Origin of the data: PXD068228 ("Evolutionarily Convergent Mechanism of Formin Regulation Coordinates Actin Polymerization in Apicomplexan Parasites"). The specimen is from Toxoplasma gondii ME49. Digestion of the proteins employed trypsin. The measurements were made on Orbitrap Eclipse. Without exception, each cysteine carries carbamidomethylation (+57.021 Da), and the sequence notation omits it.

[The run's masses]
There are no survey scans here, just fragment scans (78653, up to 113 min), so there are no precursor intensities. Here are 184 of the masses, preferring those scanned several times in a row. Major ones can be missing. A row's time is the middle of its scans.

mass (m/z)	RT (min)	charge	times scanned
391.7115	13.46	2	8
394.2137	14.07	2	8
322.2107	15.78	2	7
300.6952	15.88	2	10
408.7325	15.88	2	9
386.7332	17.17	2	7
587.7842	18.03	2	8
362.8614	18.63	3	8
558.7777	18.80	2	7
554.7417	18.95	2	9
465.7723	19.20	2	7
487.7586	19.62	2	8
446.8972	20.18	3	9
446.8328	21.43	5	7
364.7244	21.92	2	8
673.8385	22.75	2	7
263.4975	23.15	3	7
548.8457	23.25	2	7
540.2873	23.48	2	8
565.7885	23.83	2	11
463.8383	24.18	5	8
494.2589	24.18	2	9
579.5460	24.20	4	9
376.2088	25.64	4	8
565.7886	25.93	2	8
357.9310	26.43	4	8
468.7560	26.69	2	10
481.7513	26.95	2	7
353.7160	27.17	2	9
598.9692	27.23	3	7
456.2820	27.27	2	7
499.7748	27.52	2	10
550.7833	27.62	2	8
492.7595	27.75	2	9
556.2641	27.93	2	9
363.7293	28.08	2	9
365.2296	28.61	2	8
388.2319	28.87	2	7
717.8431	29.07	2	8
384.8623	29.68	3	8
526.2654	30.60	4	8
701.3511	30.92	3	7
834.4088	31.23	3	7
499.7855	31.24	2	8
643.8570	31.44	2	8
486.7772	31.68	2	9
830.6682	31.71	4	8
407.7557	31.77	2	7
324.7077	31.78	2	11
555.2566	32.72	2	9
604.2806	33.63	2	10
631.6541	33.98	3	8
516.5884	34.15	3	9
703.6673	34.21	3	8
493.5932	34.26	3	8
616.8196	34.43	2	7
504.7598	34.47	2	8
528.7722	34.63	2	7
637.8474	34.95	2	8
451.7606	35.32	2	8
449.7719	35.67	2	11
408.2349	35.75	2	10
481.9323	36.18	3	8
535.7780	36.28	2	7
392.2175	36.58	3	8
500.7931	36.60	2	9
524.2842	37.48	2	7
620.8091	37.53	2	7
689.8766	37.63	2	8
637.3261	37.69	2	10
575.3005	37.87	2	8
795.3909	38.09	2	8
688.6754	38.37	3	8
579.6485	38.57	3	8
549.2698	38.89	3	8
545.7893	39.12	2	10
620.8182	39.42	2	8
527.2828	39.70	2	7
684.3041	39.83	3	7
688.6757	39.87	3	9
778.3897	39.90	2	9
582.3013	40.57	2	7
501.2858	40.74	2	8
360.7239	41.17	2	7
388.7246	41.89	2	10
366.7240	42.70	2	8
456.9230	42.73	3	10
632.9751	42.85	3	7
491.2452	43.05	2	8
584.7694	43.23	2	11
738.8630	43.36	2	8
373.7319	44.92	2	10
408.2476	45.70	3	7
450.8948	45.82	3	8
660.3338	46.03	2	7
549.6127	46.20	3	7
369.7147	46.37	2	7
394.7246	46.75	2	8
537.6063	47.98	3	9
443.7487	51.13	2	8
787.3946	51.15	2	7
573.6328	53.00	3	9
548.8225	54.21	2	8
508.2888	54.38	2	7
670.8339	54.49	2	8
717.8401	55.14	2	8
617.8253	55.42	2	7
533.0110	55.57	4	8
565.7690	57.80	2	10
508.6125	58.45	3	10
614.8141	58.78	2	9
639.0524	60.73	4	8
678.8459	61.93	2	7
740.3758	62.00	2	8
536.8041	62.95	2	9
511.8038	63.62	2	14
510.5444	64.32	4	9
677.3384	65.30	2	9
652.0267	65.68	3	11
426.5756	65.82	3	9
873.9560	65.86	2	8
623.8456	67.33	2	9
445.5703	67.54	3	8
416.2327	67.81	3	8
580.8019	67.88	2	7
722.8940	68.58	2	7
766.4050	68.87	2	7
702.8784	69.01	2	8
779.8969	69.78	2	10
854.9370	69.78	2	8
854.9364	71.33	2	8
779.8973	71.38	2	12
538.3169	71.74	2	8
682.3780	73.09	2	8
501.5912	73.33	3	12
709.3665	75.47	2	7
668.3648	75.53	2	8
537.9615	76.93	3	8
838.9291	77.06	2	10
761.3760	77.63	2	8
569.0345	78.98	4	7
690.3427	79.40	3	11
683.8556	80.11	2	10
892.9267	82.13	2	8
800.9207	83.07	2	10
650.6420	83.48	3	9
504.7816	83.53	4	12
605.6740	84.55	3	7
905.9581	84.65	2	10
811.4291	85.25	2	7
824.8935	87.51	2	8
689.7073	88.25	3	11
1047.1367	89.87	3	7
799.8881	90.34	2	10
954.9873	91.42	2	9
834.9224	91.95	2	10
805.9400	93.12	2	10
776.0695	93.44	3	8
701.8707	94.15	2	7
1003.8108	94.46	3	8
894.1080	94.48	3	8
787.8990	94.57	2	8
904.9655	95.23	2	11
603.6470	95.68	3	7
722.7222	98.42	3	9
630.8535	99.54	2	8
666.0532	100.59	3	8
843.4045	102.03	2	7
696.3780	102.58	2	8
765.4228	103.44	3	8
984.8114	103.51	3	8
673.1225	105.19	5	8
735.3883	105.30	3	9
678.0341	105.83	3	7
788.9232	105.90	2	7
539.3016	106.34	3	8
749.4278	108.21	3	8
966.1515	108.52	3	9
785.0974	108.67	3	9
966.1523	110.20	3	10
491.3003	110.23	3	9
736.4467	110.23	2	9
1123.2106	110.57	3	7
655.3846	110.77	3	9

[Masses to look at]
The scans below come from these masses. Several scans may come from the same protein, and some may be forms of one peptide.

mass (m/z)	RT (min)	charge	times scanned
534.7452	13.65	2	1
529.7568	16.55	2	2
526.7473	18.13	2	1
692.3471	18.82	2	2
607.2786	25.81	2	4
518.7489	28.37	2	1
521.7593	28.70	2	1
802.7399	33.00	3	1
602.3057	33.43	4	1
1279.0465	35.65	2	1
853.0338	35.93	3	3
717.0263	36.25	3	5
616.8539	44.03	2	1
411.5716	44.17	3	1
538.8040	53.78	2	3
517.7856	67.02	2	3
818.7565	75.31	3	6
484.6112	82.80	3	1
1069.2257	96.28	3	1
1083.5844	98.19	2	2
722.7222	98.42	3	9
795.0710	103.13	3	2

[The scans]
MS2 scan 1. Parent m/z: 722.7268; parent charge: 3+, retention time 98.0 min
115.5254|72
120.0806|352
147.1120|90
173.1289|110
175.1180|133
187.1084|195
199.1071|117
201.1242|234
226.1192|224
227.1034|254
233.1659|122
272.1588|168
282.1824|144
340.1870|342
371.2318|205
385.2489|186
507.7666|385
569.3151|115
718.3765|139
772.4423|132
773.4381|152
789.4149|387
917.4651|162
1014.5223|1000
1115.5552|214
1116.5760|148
Best candidate: VSLALPEIVETPQAAEETLR
Confidence: fairly confident
From: Helicase associated domain (Ha2) protein (TGME49_318440, A0A125YMN8)
Peaks accounted for: 173.1289 = SL-CO internal | 175.1180 = y1+ | 187.1084 = b2+ | 199.1071 = TP internal | 201.1242 = SL internal | 226.1192 = PQ internal | 227.1034 = PE internal | 282.1824 = b3-H2O+ | 340.1870 = LPE internal | 371.2318 = b4+ | 385.2489 = SLAL internal | 507.7666 = y9++ | 718.3765 = y6+ | 789.4149 = y7+ | 917.4651 = y8+ | 1014.5223 = y9+ | 1115.5552 = y10+

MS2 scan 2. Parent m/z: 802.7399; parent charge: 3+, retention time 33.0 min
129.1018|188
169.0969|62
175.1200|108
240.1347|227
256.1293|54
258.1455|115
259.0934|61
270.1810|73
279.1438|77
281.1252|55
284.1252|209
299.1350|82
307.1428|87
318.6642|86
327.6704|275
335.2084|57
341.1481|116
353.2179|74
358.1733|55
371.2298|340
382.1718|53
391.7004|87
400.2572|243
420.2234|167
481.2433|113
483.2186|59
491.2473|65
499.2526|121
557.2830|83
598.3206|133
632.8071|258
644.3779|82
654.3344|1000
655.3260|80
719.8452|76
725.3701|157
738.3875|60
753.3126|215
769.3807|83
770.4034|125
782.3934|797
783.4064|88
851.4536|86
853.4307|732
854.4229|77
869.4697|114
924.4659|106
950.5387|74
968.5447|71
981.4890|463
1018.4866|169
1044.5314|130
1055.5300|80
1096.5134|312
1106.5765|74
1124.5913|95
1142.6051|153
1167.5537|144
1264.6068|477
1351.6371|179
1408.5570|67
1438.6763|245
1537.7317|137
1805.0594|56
Best candidate: EKLPNSTVVSSPADGAAGAPHSGTR
Confidence: confident
From: Helicase associated domain (Ha2) protein (TGME49_318440, A0A125YMN8)
Peaks accounted for: 169.0969 = PA internal | 175.1200 = y1+ | 240.1347 = b2-H2O+ | 256.1293 = SPA internal | 258.1455 = b2+ | 279.1438 = y5++ | 281.1252 = PNS-H2O internal | 284.1252 = PAD internal | 299.1350 = PNS internal | 318.6642 = y6-H2O++ | 327.6704 = y6++ | 341.1481 = PADG internal | 353.2179 = b3-H2O+ | 371.2298 = b3+ | 391.7004 = y8++ | 420.2234 = y4+ | 483.2186 = PADGAA internal | 491.2473 = y11++ | 499.2526 = PNSTV internal | 557.2830 = y5+ | 598.3206 = PNSTVV internal | 632.8071 = y14++ | 654.3344 = y6+ | 719.8452 = y16++ | 725.3701 = y7+ | 769.3807 = y17++ | 770.4034 = b7+ | 782.3934 = y8+ | 853.4307 = y9+ | 869.4697 = b8+ | 924.4659 = y10+ | 950.5387 = b9-H2O+ | 968.5447 = b9+ | 981.4890 = y11+ | 1018.4866 = y22++ | 1096.5134 = y12+ | 1124.5913 = b11-H2O+ | 1142.6051 = b11+ | 1167.5537 = y13+ | 1264.6068 = y14+ | 1351.6371 = y15+ | 1438.6763 = y16+ | 1537.7317 = y17+

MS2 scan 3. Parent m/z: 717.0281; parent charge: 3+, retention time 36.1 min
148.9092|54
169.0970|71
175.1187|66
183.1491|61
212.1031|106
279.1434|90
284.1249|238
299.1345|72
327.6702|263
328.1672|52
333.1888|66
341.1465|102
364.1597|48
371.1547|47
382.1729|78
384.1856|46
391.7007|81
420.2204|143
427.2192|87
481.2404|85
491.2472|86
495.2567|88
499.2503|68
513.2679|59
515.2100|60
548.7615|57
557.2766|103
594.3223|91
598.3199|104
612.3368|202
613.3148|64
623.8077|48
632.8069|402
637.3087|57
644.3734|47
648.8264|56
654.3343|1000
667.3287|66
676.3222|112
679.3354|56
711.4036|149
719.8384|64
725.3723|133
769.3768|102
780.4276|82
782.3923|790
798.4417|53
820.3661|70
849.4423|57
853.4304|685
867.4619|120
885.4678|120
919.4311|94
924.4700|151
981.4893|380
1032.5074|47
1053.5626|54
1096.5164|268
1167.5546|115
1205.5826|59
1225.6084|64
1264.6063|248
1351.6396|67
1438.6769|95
Relative to scan 2, this peptide measures about 257.14 Da lighter. The peaks in common include scan 2's y12+, y13+, y14+, y14++, y15+, y16+, y16++ and y17++. Moved by the same mass: that scan's b7+ to 513.2679 (b5+ here), b8+ to 612.3368 (b6+ here), b9+ to 711.4036 (b7+ here), b11+ to 885.4678 (b9+ here).
Best candidate: LPNSTVVSSPADGAAGAPHSGTR
Confidence: confident
From: Helicase associated domain (Ha2) protein (TGME49_318440, A0A125YMN8)
Peaks accounted for: 169.0970 = PA internal | 175.1187 = y1+ | 183.1491 = a2+ | 212.1031 = PN internal | 279.1434 = y5++ | 284.1249 = PAD internal | 299.1345 = PNS internal | 327.6702 = y6++ | 333.1888 = y3+ | 341.1465 = PADG internal | 371.1547 = SPAD internal | 391.7007 = y8++ | 420.2204 = y4+ | 427.2192 = y9++ | 491.2472 = y11++ | 495.2567 = b5-H2O+ | 499.2503 = PNSTV internal | 513.2679 = b5+ | 548.7615 = y12++ | 557.2766 = y5+ | 594.3223 = b6-H2O+ | 598.3199 = PNSTVV internal | 612.3368 = b6+ | 623.8077 = y14-H2O++ | 632.8069 = y14++ | 637.3087 = y6-NH3+ | 654.3343 = y6+ | 676.3222 = y15++ | 679.3354 = y22+++ | 711.4036 = b7+ | 719.8384 = y16++ | 725.3723 = y7+ | 769.3768 = y17++ | 780.4276 = b8-H2O+ | 782.3923 = y8+ | 798.4417 = b8+ | 853.4304 = y9+ | 867.4619 = b9-H2O+ | 885.4678 = b9+ | 924.4700 = y10+ | 981.4893 = y11+ | 1053.5626 = b11+ | 1096.5164 = y12+ | 1167.5546 = y13+ | 1225.6084 = b13+ | 1264.6063 = y14+ | 1351.6396 = y15+ | 1438.6769 = y16+

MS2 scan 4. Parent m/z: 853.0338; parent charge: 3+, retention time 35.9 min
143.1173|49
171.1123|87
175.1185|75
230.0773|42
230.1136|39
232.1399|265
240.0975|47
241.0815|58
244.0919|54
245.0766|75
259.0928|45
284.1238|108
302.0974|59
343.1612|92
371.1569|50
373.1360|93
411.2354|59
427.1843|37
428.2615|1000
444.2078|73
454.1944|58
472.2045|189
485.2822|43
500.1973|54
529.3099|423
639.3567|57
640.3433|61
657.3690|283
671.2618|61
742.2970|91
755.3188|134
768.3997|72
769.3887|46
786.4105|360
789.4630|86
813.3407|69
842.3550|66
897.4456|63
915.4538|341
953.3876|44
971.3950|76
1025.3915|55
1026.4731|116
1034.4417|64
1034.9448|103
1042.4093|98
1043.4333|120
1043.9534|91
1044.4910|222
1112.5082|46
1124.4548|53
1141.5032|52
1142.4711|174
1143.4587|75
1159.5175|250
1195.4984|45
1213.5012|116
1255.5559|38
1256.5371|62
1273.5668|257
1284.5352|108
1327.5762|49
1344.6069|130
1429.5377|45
Best candidate: VAGDEPGESEGGGAANDEEEQTPVGR
Confidence: confident
From: Helicase associated domain (Ha2) protein (TGME49_318440, A0A125YMN8)
Peaks accounted for: 143.1173 = a2+ | 171.1123 = b2+ | 175.1185 = y1+ | 230.0773 = ND internal | 230.1136 = QT internal | 232.1399 = y2+ | 241.0815 = EE-H2O internal | 244.0919 = AGD internal | 245.0766 = DE internal | 259.0928 = EE internal | 284.1238 = EPG internal | 302.0974 = GDE internal | 343.1612 = b4+ | 371.1569 = PGES internal | 373.1360 = AGDE internal | 411.2354 = y4-NH3+ | 428.2615 = y4+ | 444.2078 = a5+ | 454.1944 = b5-H2O+ | 472.2045 = b5+ | 500.1973 = PGESE internal | 529.3099 = y5+ | 639.3567 = y6-H2O+ | 640.3433 = y6-NH3+ | 657.3690 = y6+ | 755.3188 = b8+ | 768.3997 = y7-H2O+ | 769.3887 = y7-NH3+ | 786.4105 = y7+ | 842.3550 = b9+ | 897.4456 = y8-H2O+ | 915.4538 = y8+ | 953.3876 = b10-H2O+ | 971.3950 = b10+ | 1026.4731 = y9-H2O+ | 1034.4417 = y21-H2O++ | 1034.9448 = y21-NH3++ | 1044.4910 = y9+ | 1124.4548 = b13-H2O+ | 1141.5032 = y10-H2O+ | 1142.4711 = b13+ | 1159.5175 = y10+ | 1195.4984 = b14-H2O+ | 1213.5012 = b14+ | 1255.5559 = y11-H2O+ | 1256.5371 = y11-NH3+ | 1273.5668 = y11+ | 1284.5352 = b15+ | 1327.5762 = y12-NH3+ | 1344.6069 = y12+

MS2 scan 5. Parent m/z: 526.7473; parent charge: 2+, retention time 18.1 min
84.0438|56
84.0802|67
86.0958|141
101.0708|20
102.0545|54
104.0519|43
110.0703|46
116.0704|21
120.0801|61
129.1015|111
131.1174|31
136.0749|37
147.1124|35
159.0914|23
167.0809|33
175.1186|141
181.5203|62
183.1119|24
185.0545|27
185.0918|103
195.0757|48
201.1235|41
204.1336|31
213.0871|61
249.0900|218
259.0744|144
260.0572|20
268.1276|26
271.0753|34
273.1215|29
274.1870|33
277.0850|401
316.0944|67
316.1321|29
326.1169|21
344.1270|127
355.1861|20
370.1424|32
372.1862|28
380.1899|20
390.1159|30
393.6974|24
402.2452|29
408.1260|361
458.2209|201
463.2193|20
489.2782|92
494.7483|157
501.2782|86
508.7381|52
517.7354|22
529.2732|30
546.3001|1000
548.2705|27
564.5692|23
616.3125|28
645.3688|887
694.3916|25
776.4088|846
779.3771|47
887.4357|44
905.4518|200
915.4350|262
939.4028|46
Best candidate: M[+15.9949]EMVGSQVR
Confidence: confident
From: Helicase associated domain (Ha2) protein (TGME49_318440, A0A125YMN8)
Peaks accounted for: 84.0438 = imm E-H2O | 101.0708 = imm Q | 102.0545 = imm E | 104.0519 = imm M | 175.1186 = y1+ | 213.0871 = b2-CH4SO+ | 249.0900 = a2+ | 259.0744 = b2-H2O+ | 273.1215 = GSQ internal | 274.1870 = y2+ | 277.0850 = b2+ | 344.1270 = b3-CH4SO+ | 372.1862 = VGSQ internal | 390.1159 = b3-H2O+ | 402.2452 = y3+ | 408.1260 = b3+ | 489.2782 = y4+ | 494.7483 = p-CH4SO++ | 529.2732 = y5-NH3+ | 546.3001 = y5+ | 645.3688 = y6+ | 776.4088 = y7+ | 887.4357 = y8-H2O+ | 905.4518 = y8+

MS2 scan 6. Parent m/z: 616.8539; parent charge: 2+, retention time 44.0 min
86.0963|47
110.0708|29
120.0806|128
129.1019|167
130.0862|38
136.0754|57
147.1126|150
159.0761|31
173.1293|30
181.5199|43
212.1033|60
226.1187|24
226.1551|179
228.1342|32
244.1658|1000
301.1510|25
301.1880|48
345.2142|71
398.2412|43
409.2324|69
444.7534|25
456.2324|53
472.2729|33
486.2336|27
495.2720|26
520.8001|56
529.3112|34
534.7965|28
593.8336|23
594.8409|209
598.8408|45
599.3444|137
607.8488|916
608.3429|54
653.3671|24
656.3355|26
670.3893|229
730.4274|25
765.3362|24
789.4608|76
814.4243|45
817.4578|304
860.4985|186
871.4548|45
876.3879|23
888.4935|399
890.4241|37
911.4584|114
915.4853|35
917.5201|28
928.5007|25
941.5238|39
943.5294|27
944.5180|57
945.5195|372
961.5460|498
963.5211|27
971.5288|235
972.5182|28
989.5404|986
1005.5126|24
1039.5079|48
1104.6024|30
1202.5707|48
Best candidate: RLLSEAFATPK
Confidence: confident
From: Helicase associated domain (Ha2) protein (TGME49_318440, A0A125YMN8)
Peaks accounted for: 86.0963 = imm L/I | 120.0806 = imm F | 129.1019 = y1-H2O+ | 130.0862 = y1-NH3+ | 147.1126 = y1+ | 226.1551 = y2-H2O+ | 244.1658 = y2+ | 345.2142 = y3+ | 398.2412 = y4-H2O+ | 409.2324 = b7++ | 444.7534 = b8++ | 495.2720 = b9++ | 534.7965 = b10-H2O++ | 599.3444 = b5+ | 607.8488 = p-H2O++ | 608.3429 = p-NH3++ | 653.3671 = b6-NH3+ | 670.3893 = b6+ | 789.4608 = a7+ | 817.4578 = b7+ | 860.4985 = a8+ | 888.4935 = b8+ | 961.5460 = a9+ | 963.5211 = y9+ | 971.5288 = b9-H2O+ | 972.5182 = b9-NH3+ | 989.5404 = b9+

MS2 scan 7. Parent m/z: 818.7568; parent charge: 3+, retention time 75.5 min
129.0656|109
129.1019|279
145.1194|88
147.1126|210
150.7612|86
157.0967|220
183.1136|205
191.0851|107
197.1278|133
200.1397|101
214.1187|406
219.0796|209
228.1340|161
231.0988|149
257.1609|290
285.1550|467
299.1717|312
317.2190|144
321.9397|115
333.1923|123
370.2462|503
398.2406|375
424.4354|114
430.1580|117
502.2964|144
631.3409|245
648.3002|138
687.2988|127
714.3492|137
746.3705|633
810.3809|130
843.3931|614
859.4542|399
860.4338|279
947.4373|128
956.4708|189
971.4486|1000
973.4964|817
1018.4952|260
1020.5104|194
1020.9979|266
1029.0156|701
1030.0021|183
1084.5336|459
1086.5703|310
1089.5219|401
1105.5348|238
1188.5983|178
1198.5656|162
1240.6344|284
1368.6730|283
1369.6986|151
Best candidate: GVGALPPKDEFEQINIDENAAVK
Confidence: confident
From: Helicase associated domain (Ha2) protein (TGME49_318440, A0A125YMN8)
Peaks accounted for: 129.0656 = GA internal | 129.1019 = a2+ | 147.1126 = y1+ | 157.0967 = b2+ | 200.1397 = IN-CO internal | 214.1187 = b3+ | 228.1340 = IN internal | 257.1609 = a4+ | 285.1550 = b4+ | 317.2190 = y3+ | 370.2462 = y4-H2O+ | 398.2406 = b5+ | 430.1580 = DENA internal | 502.2964 = y5+ | 631.3409 = y6+ | 714.3492 = PPKDEF internal | 746.3705 = y7+ | 859.4542 = y8+ | 956.4708 = y9-NH3+ | 973.4964 = y9+ | 1020.5104 = y18-NH3++ | 1029.0156 = y18++ | 1086.5703 = y10+ | 1240.6344 = b12+ | 1368.6730 = b13+

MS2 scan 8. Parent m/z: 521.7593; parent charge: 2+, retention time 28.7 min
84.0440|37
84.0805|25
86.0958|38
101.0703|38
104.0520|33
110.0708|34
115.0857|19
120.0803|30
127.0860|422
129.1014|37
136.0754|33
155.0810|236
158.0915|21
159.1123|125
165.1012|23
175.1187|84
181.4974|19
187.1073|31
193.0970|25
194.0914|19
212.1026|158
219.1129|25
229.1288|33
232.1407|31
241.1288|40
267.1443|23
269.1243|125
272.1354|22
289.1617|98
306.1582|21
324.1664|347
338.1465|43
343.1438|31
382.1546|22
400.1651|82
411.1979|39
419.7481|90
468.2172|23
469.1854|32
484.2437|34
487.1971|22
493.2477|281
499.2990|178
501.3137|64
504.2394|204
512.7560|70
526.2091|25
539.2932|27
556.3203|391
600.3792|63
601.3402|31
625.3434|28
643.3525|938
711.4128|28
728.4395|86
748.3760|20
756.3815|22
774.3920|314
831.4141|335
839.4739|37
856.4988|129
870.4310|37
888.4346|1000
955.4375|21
Best candidate: GPGGMSGPLGGR
Confidence: confident
From: Helicase associated domain (Ha2) protein (TGME49_318440, A0A125YMN8)
Peaks accounted for: 86.0958 = imm L/I | 104.0520 = imm M | 127.0860 = a2+ | 155.0810 = b2+ | 158.0915 = y1-NH3+ | 175.1187 = y1+ | 194.0914 = b3-H2O+ | 212.1026 = b3+ | 232.1407 = y2+ | 241.1288 = a4+ | 269.1243 = b4+ | 272.1354 = y3-NH3+ | 289.1617 = y3+ | 343.1438 = PGGM internal | 382.1546 = b5-H2O+ | 400.1651 = b5+ | 469.1854 = b6-H2O+ | 484.2437 = y11-H2O++ | 487.1971 = b6+ | 493.2477 = y11++ | 499.2990 = y5+ | 512.7560 = p-H2O++ | 526.2091 = b7-H2O+ | 539.2932 = y6-NH3+ | 556.3203 = y6+ | 625.3434 = y7-H2O+ | 643.3525 = y7+ | 756.3815 = y8-H2O+ | 774.3920 = y8+ | 831.4141 = y9+ | 870.4310 = y10-H2O+ | 888.4346 = y10+

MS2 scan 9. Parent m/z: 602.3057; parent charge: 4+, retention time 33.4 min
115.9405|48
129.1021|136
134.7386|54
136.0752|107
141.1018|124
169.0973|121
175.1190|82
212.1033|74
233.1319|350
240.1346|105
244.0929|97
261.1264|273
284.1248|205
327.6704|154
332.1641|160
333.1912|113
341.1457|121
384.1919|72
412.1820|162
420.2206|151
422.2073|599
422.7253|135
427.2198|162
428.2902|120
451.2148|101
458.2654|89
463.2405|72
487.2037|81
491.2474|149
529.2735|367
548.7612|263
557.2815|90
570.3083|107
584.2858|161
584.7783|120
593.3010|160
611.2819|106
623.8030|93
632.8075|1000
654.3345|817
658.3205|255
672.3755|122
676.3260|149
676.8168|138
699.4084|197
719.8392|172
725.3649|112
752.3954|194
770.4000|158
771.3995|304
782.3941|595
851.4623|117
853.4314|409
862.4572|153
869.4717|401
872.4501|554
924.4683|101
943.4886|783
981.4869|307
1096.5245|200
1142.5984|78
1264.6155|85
The same neutral mass as scan 2, at another charge and at about the same time. Shared peaks include scan 2's y9+, y10+, y11+, y11++, y12+, y14+, y14++ and y16++.
Best candidate: EKLPNSTVVSSPADGAAGAPHSGTR
Confidence: confident
From: Helicase associated domain (Ha2) protein (TGME49_318440, A0A125YMN8)
Peaks accounted for: 141.1018 = PA-CO internal | 169.0973 = PA internal | 175.1190 = y1+ | 212.1033 = PN internal | 240.1346 = b2-H2O+ | 244.0929 = ADG internal | 284.1248 = PAD internal | 327.6704 = y6++ | 333.1912 = y3+ | 341.1457 = PADG internal | 412.1820 = PADGA internal | 420.2206 = y4+ | 422.2073 = y14+++ | 427.2198 = y9++ | 451.2148 = y15+++ | 491.2474 = y11++ | 548.7612 = y12++ | 557.2815 = y5+ | 584.2858 = y13++ | 623.8030 = y14-H2O++ | 632.8075 = y14++ | 654.3345 = y6+ | 676.3260 = y15++ | 719.8392 = y16++ | 725.3649 = y7+ | 752.3954 = b7-H2O+ | 770.4000 = b7+ | 782.3941 = y8+ | 851.4623 = b8-H2O+ | 853.4314 = y9+ | 869.4717 = b8+ | 924.4683 = y10+ | 981.4869 = y11+ | 1096.5245 = y12+ | 1142.5984 = b11+ | 1264.6155 = y14+

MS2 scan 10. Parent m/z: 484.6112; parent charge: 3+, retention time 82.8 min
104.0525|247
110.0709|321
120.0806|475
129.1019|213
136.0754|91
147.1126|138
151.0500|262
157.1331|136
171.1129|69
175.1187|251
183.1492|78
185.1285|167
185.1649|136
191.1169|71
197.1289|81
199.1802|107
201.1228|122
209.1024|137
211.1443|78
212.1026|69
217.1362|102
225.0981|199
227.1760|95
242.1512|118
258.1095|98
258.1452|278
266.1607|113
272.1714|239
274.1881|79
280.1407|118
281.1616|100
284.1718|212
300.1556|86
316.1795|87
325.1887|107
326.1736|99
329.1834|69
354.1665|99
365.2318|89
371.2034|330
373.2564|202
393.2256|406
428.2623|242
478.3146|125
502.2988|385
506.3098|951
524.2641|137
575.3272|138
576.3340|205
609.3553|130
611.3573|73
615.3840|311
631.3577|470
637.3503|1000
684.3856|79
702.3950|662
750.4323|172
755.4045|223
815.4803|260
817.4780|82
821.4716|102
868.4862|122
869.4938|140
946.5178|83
Best candidate: HAALLMLAFLSHK
Confidence: confident
From: Helicase associated domain (Ha2) protein (TGME49_318440, A0A125YMN8)
Peaks accounted for: 104.0525 = imm M | 110.0709 = imm H | 120.0806 = imm F | 129.1019 = y1-H2O+ | 147.1126 = y1+ | 157.1331 = AL-CO internal | 185.1285 = AL internal | 199.1802 = LL-CO internal | 201.1228 = LS internal | 209.1024 = b2+ | 225.0981 = SH internal | 227.1760 = LL internal | 266.1607 = y2-H2O+ | 280.1407 = b3+ | 284.1718 = y2+ | 316.1795 = y5++ | 365.2318 = a4+ | 371.2034 = y3+ | 393.2256 = b4+ | 478.3146 = a5+ | 506.3098 = b5+ | 609.3553 = a6+ | 631.3577 = y5+ | 637.3503 = b6+ | 684.3856 = y6-H2O+ | 702.3950 = y6+ | 750.4323 = b7+ | 815.4803 = y7+ | 821.4716 = b8+ | 946.5178 = y8+

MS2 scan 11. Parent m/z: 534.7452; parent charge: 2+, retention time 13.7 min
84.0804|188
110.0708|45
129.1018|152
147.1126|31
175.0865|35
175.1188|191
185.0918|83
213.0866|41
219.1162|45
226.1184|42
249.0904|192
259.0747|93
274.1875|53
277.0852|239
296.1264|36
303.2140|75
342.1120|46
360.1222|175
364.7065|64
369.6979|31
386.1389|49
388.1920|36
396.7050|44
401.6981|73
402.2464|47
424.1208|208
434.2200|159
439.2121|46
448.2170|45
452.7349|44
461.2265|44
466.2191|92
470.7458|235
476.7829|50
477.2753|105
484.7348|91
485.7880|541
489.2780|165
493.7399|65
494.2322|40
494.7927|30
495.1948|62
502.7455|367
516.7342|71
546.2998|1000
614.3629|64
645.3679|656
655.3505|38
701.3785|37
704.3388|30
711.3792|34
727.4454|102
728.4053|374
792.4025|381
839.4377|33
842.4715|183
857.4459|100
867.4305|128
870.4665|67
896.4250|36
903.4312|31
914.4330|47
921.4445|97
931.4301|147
Compared with scan 5, this peptide measures about 16.00 Da heavier. Recurring here: scan 5's b2+, y1+, y2+, y3+, y4+, y5+ and y6+. Shifted by that mass: that scan's b3+ to 424.1208, y7+ to 792.4025, y8+ to 921.4445.
Best candidate: M[+15.9949]EM[+15.9949]VGSQVR
Confidence: confident
From: Helicase associated domain (Ha2) protein (TGME49_318440, A0A125YMN8)
Peaks accounted for: 175.1188 = y1+ | 213.0866 = b2-CH4SO+ | 249.0904 = a2+ | 259.0747 = b2-H2O+ | 274.1875 = y2+ | 277.0852 = b2+ | 360.1222 = b3-CH4SO+ | 364.7065 = y7-CH4SO++ | 388.1920 = y7-NH3++ | 396.7050 = y7++ | 402.2464 = y3+ | 424.1208 = b3+ | 461.2265 = y8++ | 489.2780 = y4+ | 502.7455 = p-CH4SO++ | 546.2998 = y5+ | 645.3679 = y6+ | 728.4053 = y7-CH4SO+ | 792.4025 = y7+ | 857.4459 = y8-CH4SO+ | 903.4312 = y8-H2O+ | 921.4445 = y8+

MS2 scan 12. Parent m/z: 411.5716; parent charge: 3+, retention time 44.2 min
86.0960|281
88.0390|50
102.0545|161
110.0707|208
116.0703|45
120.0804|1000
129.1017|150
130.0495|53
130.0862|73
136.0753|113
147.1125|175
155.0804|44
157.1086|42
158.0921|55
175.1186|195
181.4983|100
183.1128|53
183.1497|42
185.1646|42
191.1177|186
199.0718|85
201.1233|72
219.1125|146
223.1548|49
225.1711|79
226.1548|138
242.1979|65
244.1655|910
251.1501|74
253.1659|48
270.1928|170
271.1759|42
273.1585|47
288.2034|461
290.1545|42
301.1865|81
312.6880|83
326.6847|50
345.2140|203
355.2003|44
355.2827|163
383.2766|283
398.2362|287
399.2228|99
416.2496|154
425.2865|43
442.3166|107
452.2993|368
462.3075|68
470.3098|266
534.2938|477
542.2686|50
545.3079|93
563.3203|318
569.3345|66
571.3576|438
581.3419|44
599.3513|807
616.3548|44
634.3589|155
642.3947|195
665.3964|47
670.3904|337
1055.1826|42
The same neutral mass as scan 6, in a different charge state and at about the same time. The peaks in common include that scan's b5+, b6+, y1+, y2+ and y3+.
Best candidate: RLLSEAFATPK
Confidence: confident
From: Helicase associated domain (Ha2) protein (TGME49_318440, A0A125YMN8)
Peaks accounted for: 86.0960 = imm L/I | 102.0545 = imm E | 120.0804 = imm F | 129.1017 = y1-H2O+ | 130.0862 = y1-NH3+ | 147.1125 = y1+ | 183.1128 = LS-H2O internal | 191.1177 = AF-CO internal | 201.1233 = LS internal | 219.1125 = AF internal | 226.1548 = y2-H2O+ | 242.1979 = a2+ | 244.1655 = y2+ | 253.1659 = b2-NH3+ | 270.1928 = b2+ | 273.1585 = y5-H2O++ | 345.2140 = y3+ | 355.2827 = a3+ | 383.2766 = b3+ | 398.2362 = y4-H2O+ | 399.2228 = y4-NH3+ | 416.2496 = y4+ | 442.3166 = a4+ | 452.2993 = b4-H2O+ | 470.3098 = b4+ | 545.3079 = y5-H2O+ | 563.3203 = y5+ | 571.3576 = a5+ | 581.3419 = b5-H2O+ | 599.3513 = b5+ | 634.3589 = y6+ | 642.3947 = a6+ | 670.3904 = b6+

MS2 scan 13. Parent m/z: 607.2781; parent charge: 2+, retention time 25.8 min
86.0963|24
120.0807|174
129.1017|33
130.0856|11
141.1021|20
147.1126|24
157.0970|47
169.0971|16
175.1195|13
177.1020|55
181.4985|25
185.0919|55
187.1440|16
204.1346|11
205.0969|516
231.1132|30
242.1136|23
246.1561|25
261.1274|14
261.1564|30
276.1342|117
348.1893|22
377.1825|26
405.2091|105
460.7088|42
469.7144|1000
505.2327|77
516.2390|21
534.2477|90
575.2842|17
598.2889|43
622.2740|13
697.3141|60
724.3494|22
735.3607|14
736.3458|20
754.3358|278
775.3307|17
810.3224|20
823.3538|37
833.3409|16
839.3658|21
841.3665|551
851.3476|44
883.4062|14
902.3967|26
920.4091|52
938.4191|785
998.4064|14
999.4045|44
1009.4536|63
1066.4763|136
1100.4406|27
Best candidate: FGAPSGYEGSGGK
Confidence: confident
From: Helicase associated domain (Ha2) protein (TGME49_318440, A0A125YMN8)
Peaks accounted for: 120.0807 = imm F | 129.1017 = y1-H2O+ | 130.0856 = y1-NH3+ | 141.1021 = AP-CO internal | 147.1126 = y1+ | 157.0970 = PS-CO internal | 169.0971 = AP internal | 177.1020 = a2+ | 185.0919 = PS internal | 204.1346 = y2+ | 205.0969 = b2+ | 242.1136 = PSG internal | 261.1564 = y3+ | 276.1342 = b3+ | 348.1893 = y4+ | 405.2091 = y5+ | 460.7088 = y10-H2O++ | 469.7144 = y10++ | 505.2327 = y11++ | 516.2390 = y6-H2O+ | 534.2477 = y6+ | 697.3141 = y7+ | 754.3358 = y8+ | 823.3538 = y9-H2O+ | 841.3665 = y9+ | 920.4091 = y10-H2O+ | 938.4191 = y10+ | 1009.4536 = y11+ | 1066.4763 = y12+

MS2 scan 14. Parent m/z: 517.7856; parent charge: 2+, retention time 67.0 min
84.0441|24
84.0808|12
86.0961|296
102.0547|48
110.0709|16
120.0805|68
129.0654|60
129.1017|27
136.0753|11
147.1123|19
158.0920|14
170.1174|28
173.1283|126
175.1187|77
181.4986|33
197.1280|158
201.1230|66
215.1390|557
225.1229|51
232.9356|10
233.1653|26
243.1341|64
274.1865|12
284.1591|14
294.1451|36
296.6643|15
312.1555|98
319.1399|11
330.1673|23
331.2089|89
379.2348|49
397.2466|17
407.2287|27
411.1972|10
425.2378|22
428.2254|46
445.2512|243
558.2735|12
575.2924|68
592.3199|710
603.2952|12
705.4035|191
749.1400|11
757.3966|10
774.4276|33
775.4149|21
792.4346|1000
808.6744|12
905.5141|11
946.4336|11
Best candidate: EISLFNGVR
Confidence: confident
From: Helicase associated domain (Ha2) protein (TGME49_318440, A0A125YMN8)
Peaks accounted for: 84.0441 = imm E-H2O | 86.0961 = imm L/I | 102.0547 = a1+ | 120.0805 = imm F | 158.0920 = y1-NH3+ | 173.1283 = IS-CO internal | 175.1187 = y1+ | 201.1230 = IS internal | 215.1390 = a2+ | 225.1229 = b2-H2O+ | 243.1341 = b2+ | 274.1865 = y2+ | 296.6643 = y5++ | 312.1555 = b3-H2O+ | 319.1399 = FNG internal | 330.1673 = b3+ | 331.2089 = y3+ | 425.2378 = b4-H2O+ | 428.2254 = y4-NH3+ | 445.2512 = y4+ | 575.2924 = y5-NH3+ | 592.3199 = y5+ | 705.4035 = y6+ | 774.4276 = y7-H2O+ | 775.4149 = y7-NH3+ | 792.4346 = y7+ | 905.5141 = y8+

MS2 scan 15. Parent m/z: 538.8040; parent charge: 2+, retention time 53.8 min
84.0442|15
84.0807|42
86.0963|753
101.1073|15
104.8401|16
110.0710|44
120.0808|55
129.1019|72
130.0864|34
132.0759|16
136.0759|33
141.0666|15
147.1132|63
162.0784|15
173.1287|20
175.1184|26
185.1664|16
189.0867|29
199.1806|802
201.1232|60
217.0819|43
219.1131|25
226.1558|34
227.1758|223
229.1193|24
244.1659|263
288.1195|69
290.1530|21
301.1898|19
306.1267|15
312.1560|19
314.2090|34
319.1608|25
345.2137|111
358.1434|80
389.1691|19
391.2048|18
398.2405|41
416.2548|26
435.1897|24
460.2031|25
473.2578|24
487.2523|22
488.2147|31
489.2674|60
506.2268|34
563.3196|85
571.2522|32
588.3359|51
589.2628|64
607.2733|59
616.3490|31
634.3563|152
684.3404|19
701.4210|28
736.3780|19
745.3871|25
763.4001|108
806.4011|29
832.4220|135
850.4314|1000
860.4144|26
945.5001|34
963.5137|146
Compared with scan 12, this peptide measures about 156.10 Da lighter. Recurring here: that scan's y1+, y2+, y3+, y4+, y5+ and y6+. Shifted by that mass: that scan's b3+ to 227.1758 (b2+ here), b4+ to 314.2090 (b3+ here).
Best candidate: LLSEAFATPK
Confidence: confident
From: Helicase associated domain (Ha2) protein (TGME49_318440, A0A125YMN8)
Peaks accounted for: 84.0442 = imm E-H2O | 84.0807 = imm K-NH3 | 86.0963 = imm L/I | 101.1073 = imm K | 120.0808 = imm F | 129.1019 = y1-H2O+ | 130.0864 = y1-NH3+ | 147.1132 = y1+ | 173.1287 = LS-CO internal | 189.0867 = SE-CO internal | 199.1806 = a2+ | 201.1232 = LS internal | 217.0819 = SE internal | 219.1131 = AF internal | 226.1558 = y2-H2O+ | 227.1758 = b2+ | 244.1659 = y2+ | 288.1195 = SEA internal | 290.1530 = AFA internal | 314.2090 = b3+ | 345.2137 = y3+ | 398.2405 = y4-H2O+ | 416.2548 = y4+ | 435.1897 = SEAF internal | 473.2578 = y9-H2O++ | 563.3196 = y5+ | 616.3490 = y6-H2O+ | 634.3563 = y6+ | 745.3871 = y7-H2O+ | 763.4001 = y7+ | 832.4220 = y8-H2O+ | 850.4314 = y8+ | 945.5001 = y9-H2O+ | 963.5137 = y9+

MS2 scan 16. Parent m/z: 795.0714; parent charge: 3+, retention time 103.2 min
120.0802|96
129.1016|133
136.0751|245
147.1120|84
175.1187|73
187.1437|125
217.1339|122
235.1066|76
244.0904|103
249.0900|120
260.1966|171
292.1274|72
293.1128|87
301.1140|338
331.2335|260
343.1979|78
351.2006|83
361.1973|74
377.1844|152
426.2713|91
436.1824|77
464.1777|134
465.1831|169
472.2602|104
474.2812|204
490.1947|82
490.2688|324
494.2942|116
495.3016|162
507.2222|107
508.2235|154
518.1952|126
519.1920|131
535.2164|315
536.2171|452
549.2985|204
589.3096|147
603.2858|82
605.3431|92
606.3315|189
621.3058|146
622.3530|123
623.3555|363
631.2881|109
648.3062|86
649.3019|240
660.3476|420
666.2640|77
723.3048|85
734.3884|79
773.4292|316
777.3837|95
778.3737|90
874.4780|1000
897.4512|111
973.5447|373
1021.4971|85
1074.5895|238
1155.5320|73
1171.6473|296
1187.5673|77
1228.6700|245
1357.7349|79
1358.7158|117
Best candidate: TM[+15.9949]KLPFYEEGPTVTLADLWR
Confidence: confident
From: Helicase associated domain (Ha2) protein (TGME49_318440, A0A125YMN8)
Peaks accounted for: 120.0802 = imm F | 136.0751 = imm Y | 175.1187 = y1+ | 249.0900 = b2+ | 293.1128 = YE internal | 361.1973 = y2+ | 377.1844 = b3+ | 426.2713 = b4-CH4SO+ | 472.2602 = b4-H2O+ | 474.2812 = y3+ | 490.2688 = b4+ | 589.3096 = y4+ | 660.3476 = y5+ | 734.3884 = b6+ | 773.4292 = y6+ | 874.4780 = y7+ | 897.4512 = b7+ | 973.5447 = y8+ | 1074.5895 = y9+ | 1155.5320 = b9+ | 1171.6473 = y10+ | 1228.6700 = y11+

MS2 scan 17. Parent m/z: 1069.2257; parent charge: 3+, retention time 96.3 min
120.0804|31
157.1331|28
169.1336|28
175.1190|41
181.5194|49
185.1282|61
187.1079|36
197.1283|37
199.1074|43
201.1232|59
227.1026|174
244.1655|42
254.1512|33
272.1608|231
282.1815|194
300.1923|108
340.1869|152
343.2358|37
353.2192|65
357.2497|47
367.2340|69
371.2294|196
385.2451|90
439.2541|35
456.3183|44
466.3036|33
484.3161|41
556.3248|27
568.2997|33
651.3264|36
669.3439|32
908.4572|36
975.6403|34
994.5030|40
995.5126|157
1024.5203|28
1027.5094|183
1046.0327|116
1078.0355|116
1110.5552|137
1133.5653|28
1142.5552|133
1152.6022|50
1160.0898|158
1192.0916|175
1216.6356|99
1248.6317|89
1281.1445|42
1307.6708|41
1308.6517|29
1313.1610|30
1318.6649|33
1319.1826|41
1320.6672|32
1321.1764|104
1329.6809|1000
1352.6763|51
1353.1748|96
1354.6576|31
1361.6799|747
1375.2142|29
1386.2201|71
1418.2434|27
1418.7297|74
Compared with scan 1, the neutral mass is about 1039.50 Da heavier. The peaks in common include that scan's b2+, b4+ and y1+. Moved by the same mass, divided by the ion's charge: that scan's y9++ to 1027.5094 (y21++ here).
Best candidate: VSLALPEIVETPQAAEETLRGPGGM[+15.9949]SGPLGGR
Confidence: fairly confident
From: Helicase associated domain (Ha2) protein (TGME49_318440, A0A125YMN8)
Peaks accounted for: 175.1190 = y1+ | 187.1079 = b2+ | 254.1512 = SLA-H2O internal | 272.1608 = SLA internal | 282.1815 = b3-H2O+ | 300.1923 = b3+ | 340.1869 = LPE internal | 343.2358 = a4+ | 353.2192 = b4-H2O+ | 371.2294 = b4+ | 385.2451 = SLAL internal | 439.2541 = PEIV internal | 456.3183 = a5+ | 466.3036 = b5-H2O+ | 484.3161 = b5+ | 556.3248 = y6+ | 568.2997 = PEIVE internal | 669.3439 = PEIVET internal | 994.5030 = y12-CH4SO+ | 995.5126 = y21-CH4SO++ | 1027.5094 = y21++ | 1046.0327 = y22-CH4SO++ | 1078.0355 = y22++ | 1110.5552 = y23-CH4SO++ | 1142.5552 = y23++ | 1160.0898 = y24-CH4SO++ | 1192.0916 = y24++ | 1216.6356 = y25-CH4SO++ | 1248.6317 = y25++ | 1313.1610 = y26++ | 1329.6809 = y27-CH4SO++ | 1352.6763 = y27-H2O++ | 1353.1748 = y27-NH3++ | 1361.6799 = y27++

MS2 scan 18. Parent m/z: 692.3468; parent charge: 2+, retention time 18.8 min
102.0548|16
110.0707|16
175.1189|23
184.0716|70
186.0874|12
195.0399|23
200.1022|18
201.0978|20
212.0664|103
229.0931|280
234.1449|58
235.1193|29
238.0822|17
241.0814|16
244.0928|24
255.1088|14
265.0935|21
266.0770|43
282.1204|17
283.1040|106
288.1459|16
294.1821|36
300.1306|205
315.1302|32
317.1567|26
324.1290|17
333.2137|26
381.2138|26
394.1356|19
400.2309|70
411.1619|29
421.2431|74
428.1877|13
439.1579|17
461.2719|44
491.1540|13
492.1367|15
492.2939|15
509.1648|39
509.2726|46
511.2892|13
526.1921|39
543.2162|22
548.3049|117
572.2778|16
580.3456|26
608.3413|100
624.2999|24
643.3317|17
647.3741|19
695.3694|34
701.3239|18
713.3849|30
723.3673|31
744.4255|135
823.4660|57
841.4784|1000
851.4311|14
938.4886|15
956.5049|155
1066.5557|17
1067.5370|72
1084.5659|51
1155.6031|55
Best candidate: NNAQDPPVSGAVSK
Confidence: confident
From: Helicase associated domain (Ha2) protein (TGME49_318440, A0A125YMN8)
Peaks accounted for: 186.0874 = NA internal | 200.1022 = AQ internal | 201.0978 = a2+ | 212.0664 = b2-NH3+ | 229.0931 = b2+ | 234.1449 = y2+ | 244.0928 = QD internal | 282.1204 = b3-H2O+ | 283.1040 = b3-NH3+ | 294.1821 = PPV internal | 300.1306 = b3+ | 315.1302 = AQD internal | 333.2137 = y3+ | 381.2138 = PPVS internal | 411.1619 = b4-NH3+ | 421.2431 = y9++ | 428.1877 = b4+ | 461.2719 = y5+ | 509.2726 = PPVSGA internal | 511.2892 = PVSGAV internal | 526.1921 = b5-NH3+ | 543.2162 = b5+ | 548.3049 = y6+ | 647.3741 = y7+ | 744.4255 = y8+ | 823.4660 = y9-H2O+ | 841.4784 = y9+ | 938.4886 = y10-H2O+ | 956.5049 = y10+ | 1066.5557 = y11-H2O+ | 1067.5370 = y11-NH3+ | 1084.5659 = y11+ | 1155.6031 = y12+

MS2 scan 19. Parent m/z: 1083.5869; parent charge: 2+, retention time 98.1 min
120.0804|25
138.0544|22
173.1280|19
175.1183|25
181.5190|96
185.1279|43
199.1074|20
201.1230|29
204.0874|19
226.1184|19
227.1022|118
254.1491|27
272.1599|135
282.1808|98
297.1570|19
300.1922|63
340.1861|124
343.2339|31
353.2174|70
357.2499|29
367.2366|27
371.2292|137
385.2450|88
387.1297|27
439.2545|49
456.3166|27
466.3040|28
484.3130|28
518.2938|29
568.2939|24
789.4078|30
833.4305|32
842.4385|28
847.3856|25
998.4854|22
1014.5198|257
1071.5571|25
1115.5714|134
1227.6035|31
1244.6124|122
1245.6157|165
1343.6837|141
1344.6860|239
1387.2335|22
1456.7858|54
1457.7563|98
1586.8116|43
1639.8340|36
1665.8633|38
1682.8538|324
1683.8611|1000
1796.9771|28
The same neutral mass as scan 1, at another charge and at about the same time. Shared peaks include scan 1's b4+, y1+, y7+, y9+ and y10+.
Best candidate: VSLALPEIVETPQAAEETLR
Confidence: confident
From: Helicase associated domain (Ha2) protein (TGME49_318440, A0A125YMN8)
Peaks accounted for: 175.1183 = y1+ | 254.1491 = SLA-H2O internal | 272.1599 = SLA internal | 282.1808 = b3-H2O+ | 297.1570 = PQA internal | 300.1922 = b3+ | 340.1861 = LPE internal | 343.2339 = a4+ | 353.2174 = b4-H2O+ | 371.2292 = b4+ | 385.2450 = SLAL internal | 439.2545 = PEIV internal | 456.3166 = a5+ | 466.3040 = b5-H2O+ | 484.3130 = b5+ | 518.2938 = y4+ | 568.2939 = PEIVE internal | 789.4078 = y7+ | 833.4305 = y15-NH3++ | 1014.5198 = y9+ | 1115.5714 = y10+ | 1244.6124 = y11+ | 1245.6157 = y11+ iso1 | 1343.6837 = y12+ | 1682.8538 = y15+

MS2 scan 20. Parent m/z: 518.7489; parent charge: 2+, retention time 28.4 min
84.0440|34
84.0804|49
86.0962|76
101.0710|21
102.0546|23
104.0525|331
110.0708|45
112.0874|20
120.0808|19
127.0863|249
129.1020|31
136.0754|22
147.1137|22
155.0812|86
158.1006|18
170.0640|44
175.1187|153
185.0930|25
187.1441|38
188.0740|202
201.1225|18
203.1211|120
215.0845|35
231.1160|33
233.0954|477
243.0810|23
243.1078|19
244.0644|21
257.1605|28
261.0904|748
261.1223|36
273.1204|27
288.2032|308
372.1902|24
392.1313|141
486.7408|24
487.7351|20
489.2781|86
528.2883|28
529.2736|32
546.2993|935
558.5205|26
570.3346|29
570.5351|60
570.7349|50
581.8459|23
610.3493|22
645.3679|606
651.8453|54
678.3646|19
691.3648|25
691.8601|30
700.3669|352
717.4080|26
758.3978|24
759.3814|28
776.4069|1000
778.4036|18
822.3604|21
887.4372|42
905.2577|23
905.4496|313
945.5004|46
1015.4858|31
Against scan 5, the neutral mass is about 16.00 Da lighter. The peaks in common include that scan's y1+, y4+, y5+, y6+, y7+ and y8+. Shifted by that mass: that scan's b2+ to 261.0904, b3+ to 392.1313.
Best candidate: MEMVGSQVR
Confidence: confident
From: Helicase associated domain (Ha2) protein (TGME49_318440, A0A125YMN8)
Peaks accounted for: 84.0440 = imm E-H2O | 101.0710 = imm Q | 102.0546 = imm E | 104.0525 = imm M | 112.0874 = imm R-NH3 | 175.1187 = y1+ | 203.1211 = MV-CO internal | 231.1160 = MV internal | 233.0954 = a2+ | 243.0810 = b2-H2O+ | 257.1605 = y2-NH3+ | 261.0904 = b2+ | 273.1204 = GSQ internal | 372.1902 = VGSQ internal | 392.1313 = b3+ | 489.2781 = y4+ | 528.2883 = y5-H2O+ | 529.2736 = y5-NH3+ | 546.2993 = y5+ | 645.3679 = y6+ | 758.3978 = y7-H2O+ | 759.3814 = y7-NH3+ | 776.4069 = y7+ | 887.4372 = y8-H2O+ | 905.4496 = y8+

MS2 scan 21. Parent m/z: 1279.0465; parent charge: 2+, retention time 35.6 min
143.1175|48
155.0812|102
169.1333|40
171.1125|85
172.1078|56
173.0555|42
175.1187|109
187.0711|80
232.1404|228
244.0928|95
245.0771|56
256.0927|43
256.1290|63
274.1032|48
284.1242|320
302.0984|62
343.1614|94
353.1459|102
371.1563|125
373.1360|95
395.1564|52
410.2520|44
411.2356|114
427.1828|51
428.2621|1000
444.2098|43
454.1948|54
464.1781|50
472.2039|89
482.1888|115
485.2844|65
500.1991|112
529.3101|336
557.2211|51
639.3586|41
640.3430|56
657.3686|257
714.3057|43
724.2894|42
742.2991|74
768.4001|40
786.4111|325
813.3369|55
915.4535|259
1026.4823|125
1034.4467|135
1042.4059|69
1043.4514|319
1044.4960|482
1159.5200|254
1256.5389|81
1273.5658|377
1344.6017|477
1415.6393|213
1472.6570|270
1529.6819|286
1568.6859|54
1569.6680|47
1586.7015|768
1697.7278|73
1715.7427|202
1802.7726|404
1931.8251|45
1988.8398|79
The same neutral mass as scan 4, in a different charge state and at about the same time. Shared peaks include scan 4's y5+, y6+, y7+, y8+, y9+, y10+, y11+ and y12+.
Best candidate: VAGDEPGESEGGGAANDEEEQTPVGR
Confidence: confident
From: Helicase associated domain (Ha2) protein (TGME49_318440, A0A125YMN8)
Peaks accounted for: 143.1175 = a2+ | 155.0812 = PG internal | 171.1125 = b2+ | 173.0555 = GD internal | 175.1187 = y1+ | 187.0711 = GE internal | 232.1404 = y2+ | 244.0928 = AGD internal | 245.0771 = DE internal | 256.0927 = GES-H2O internal | 274.1032 = GES internal | 284.1242 = EPG internal | 302.0984 = GDE internal | 343.1614 = b4+ | 371.1563 = PGES internal | 373.1360 = AGDE internal | 410.2520 = y4-H2O+ | 411.2356 = y4-NH3+ | 428.2621 = y4+ | 444.2098 = a5+ | 454.1948 = b5-H2O+ | 472.2039 = b5+ | 500.1991 = PGESE internal | 529.3101 = y5+ | 557.2211 = PGESEG internal | 639.3586 = y6-H2O+ | 640.3430 = y6-NH3+ | 657.3686 = y6+ | 768.4001 = y7-H2O+ | 786.4111 = y7+ | 915.4535 = y8+ | 1026.4823 = y9-H2O+ | 1034.4467 = y21-H2O++ | 1043.4514 = y21++ | 1044.4960 = y9+ | 1159.5200 = y10+ | 1256.5389 = y11-NH3+ | 1273.5658 = y11+ | 1344.6017 = y12+ | 1415.6393 = y13+ | 1472.6570 = y14+ | 1529.6819 = y15+ | 1568.6859 = y16-H2O+ | 1569.6680 = y16-NH3+ | 1586.7015 = y16+ | 1697.7278 = y17-H2O+ | 1715.7427 = y17+ | 1802.7726 = y18+ | 1931.8251 = y19+ | 1988.8398 = y20+

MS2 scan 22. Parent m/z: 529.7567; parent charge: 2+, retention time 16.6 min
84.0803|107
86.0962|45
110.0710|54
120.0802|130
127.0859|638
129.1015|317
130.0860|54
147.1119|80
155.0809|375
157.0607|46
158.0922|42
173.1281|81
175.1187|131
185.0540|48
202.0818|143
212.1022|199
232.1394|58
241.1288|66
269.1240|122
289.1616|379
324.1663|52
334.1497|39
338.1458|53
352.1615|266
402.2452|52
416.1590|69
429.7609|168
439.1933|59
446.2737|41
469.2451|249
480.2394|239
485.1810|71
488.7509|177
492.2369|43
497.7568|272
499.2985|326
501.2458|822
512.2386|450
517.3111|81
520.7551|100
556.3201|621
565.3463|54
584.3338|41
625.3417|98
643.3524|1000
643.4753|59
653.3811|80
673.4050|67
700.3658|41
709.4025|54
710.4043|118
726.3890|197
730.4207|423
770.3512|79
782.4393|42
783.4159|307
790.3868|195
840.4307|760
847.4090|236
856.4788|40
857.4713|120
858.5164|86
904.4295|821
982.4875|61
Compared with scan 8, this peptide measures about 15.99 Da heavier. Shared peaks include that scan's b3+, b4+, y1+, y2+, y3+, y5+, y6+ and y7+. Moved by the same mass, divided by the ion's charge: scan 8's b5+ to 416.1590, y8+ to 790.3868, y9+ to 847.4090, y10+ to 904.4295, y11++ to 501.2458.
Best candidate: GPGGM[+15.9949]SGPLGGR
Confidence: confident
From: Helicase associated domain (Ha2) protein (TGME49_318440, A0A125YMN8)
Peaks accounted for: 86.0962 = imm L/I | 127.0859 = a2+ | 155.0809 = b2+ | 158.0922 = y1-NH3+ | 175.1187 = y1+ | 212.1022 = b3+ | 232.1394 = y2+ | 241.1288 = a4+ | 269.1240 = b4+ | 289.1616 = y3+ | 352.1615 = b5-CH4SO+ | 402.2452 = y4+ | 416.1590 = b5+ | 439.1933 = b6-CH4SO+ | 469.2451 = y11-CH4SO++ | 485.1810 = b6-H2O+ | 492.2369 = y11-H2O++ | 497.7568 = p-CH4SO++ | 499.2985 = y5+ | 501.2458 = y11++ | 520.7551 = p-H2O++ | 556.3201 = y6+ | 625.3417 = y7-H2O+ | 643.3524 = y7+ | 726.3890 = y8-CH4SO+ | 770.3512 = b9+ | 790.3868 = y8+ | 840.4307 = y10-CH4SO+ | 847.4090 = y9+ | 904.4295 = y10+
Probably mixed in: SLKGGVATAVR, charge 2, m/z 529.82; its peaks: 446.2737 = y4+ | 517.3111 = y5+ | 730.4207 = y8+ | 858.5164 = y9+

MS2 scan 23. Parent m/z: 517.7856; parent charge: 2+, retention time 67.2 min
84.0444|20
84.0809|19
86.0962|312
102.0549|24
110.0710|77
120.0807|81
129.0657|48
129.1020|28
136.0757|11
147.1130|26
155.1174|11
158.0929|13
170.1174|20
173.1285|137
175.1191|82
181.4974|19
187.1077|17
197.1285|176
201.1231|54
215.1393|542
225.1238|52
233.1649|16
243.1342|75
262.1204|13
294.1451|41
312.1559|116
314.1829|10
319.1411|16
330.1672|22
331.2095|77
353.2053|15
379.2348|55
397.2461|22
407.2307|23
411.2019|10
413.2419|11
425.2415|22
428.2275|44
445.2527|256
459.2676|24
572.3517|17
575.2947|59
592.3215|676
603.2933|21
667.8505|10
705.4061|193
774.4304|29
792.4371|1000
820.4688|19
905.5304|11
The same precursor as scan 14 and at about the same time. The peaks in common include scan 14's b3+, y1+, y3+, y4+, y5+, y6+, y7+ and y8+.
Best candidate: EISLFNGVR
Confidence: confident
From: Helicase associated domain (Ha2) protein (TGME49_318440, A0A125YMN8)
Peaks accounted for: 84.0444 = imm E-H2O | 86.0962 = imm L/I | 102.0549 = a1+ | 120.0807 = imm F | 158.0929 = y1-NH3+ | 173.1285 = IS-CO internal | 175.1191 = y1+ | 201.1231 = IS internal | 215.1393 = a2+ | 225.1238 = b2-H2O+ | 243.1342 = b2+ | 262.1204 = FN internal | 312.1559 = b3-H2O+ | 314.1829 = y3-NH3+ | 319.1411 = FNG internal | 330.1672 = b3+ | 331.2095 = y3+ | 353.2053 = y6++ | 425.2415 = b4-H2O+ | 428.2275 = y4-NH3+ | 445.2527 = y4+ | 575.2947 = y5-NH3+ | 592.3215 = y5+ | 705.4061 = y6+ | 774.4304 = y7-H2O+ | 792.4371 = y7+ | 905.5304 = y8+

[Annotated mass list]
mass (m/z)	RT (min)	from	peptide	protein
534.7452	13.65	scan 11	M[+15.9949]EM[+15.9949]VGSQVR	Helicase associated domain (Ha2) protein (A0A125YMN8)
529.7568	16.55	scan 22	GPGGM[+15.9949]SGPLGGR	Helicase associated domain (Ha2) protein (A0A125YMN8)
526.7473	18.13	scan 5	M[+15.9949]EMVGSQVR	Helicase associated domain (Ha2) protein (A0A125YMN8)
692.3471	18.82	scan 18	NNAQDPPVSGAVSK	Helicase associated domain (Ha2) protein (A0A125YMN8)
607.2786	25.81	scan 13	FGAPSGYEGSGGK	Helicase associated domain (Ha2) protein (A0A125YMN8)
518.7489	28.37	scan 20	MEMVGSQVR	Helicase associated domain (Ha2) protein (A0A125YMN8)
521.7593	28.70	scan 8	GPGGMSGPLGGR	Helicase associated domain (Ha2) protein (A0A125YMN8)
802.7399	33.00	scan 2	EKLPNSTVVSSPADGAAGAPHSGTR	Helicase associated domain (Ha2) protein (A0A125YMN8)
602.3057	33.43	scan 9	EKLPNSTVVSSPADGAAGAPHSGTR	Helicase associated domain (Ha2) protein (A0A125YMN8)
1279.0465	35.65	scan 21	VAGDEPGESEGGGAANDEEEQTPVGR	Helicase associated domain (Ha2) protein (A0A125YMN8)
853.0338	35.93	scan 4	VAGDEPGESEGGGAANDEEEQTPVGR	Helicase associated domain (Ha2) protein (A0A125YMN8)
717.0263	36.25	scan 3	LPNSTVVSSPADGAAGAPHSGTR	Helicase associated domain (Ha2) protein (A0A125YMN8)
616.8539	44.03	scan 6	RLLSEAFATPK	Helicase associated domain (Ha2) protein (A0A125YMN8)
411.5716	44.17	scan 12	RLLSEAFATPK	Helicase associated domain (Ha2) protein (A0A125YMN8)
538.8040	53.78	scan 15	LLSEAFATPK	Helicase associated domain (Ha2) protein (A0A125YMN8)
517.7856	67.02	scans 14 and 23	EISLFNGVR	Helicase associated domain (Ha2) protein (A0A125YMN8)
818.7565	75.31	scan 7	GVGALPPKDEFEQINIDENAAVK	Helicase associated domain (Ha2) protein (A0A125YMN8)
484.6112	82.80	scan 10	HAALLMLAFLSHK	Helicase associated domain (Ha2) protein (A0A125YMN8)
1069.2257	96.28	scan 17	VSLALPEIVETPQAAEETLRGPGGM[+15.9949]SGPLGGR	Helicase associated domain (Ha2) protein (A0A125YMN8)
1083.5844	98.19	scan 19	VSLALPEIVETPQAAEETLR	Helicase associated domain (Ha2) protein (A0A125YMN8)
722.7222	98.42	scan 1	VSLALPEIVETPQAAEETLR	Helicase associated domain (Ha2) protein (A0A125YMN8)
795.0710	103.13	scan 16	TM[+15.9949]KLPFYEEGPTVTLADLWR	Helicase associated domain (Ha2) protein (A0A125YMN8)

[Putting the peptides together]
- Scans 1, 2, 3, 4, 5, 6, 7, 8, 9, 10, 11, 12, 13, 14, 15, 16, 17, 18, 19, 20, 21, 22 and 23: 15 peptides of Helicase associated domain (Ha2) protein (TGME49_318440, A0A125YMN8). These scans cover residues 1308-1346, 1372-1406, 1431-1462, 1471-1483, 1614-1626, 1644-1672, 1678-1688 and 1748-1770 of its 2234 residues.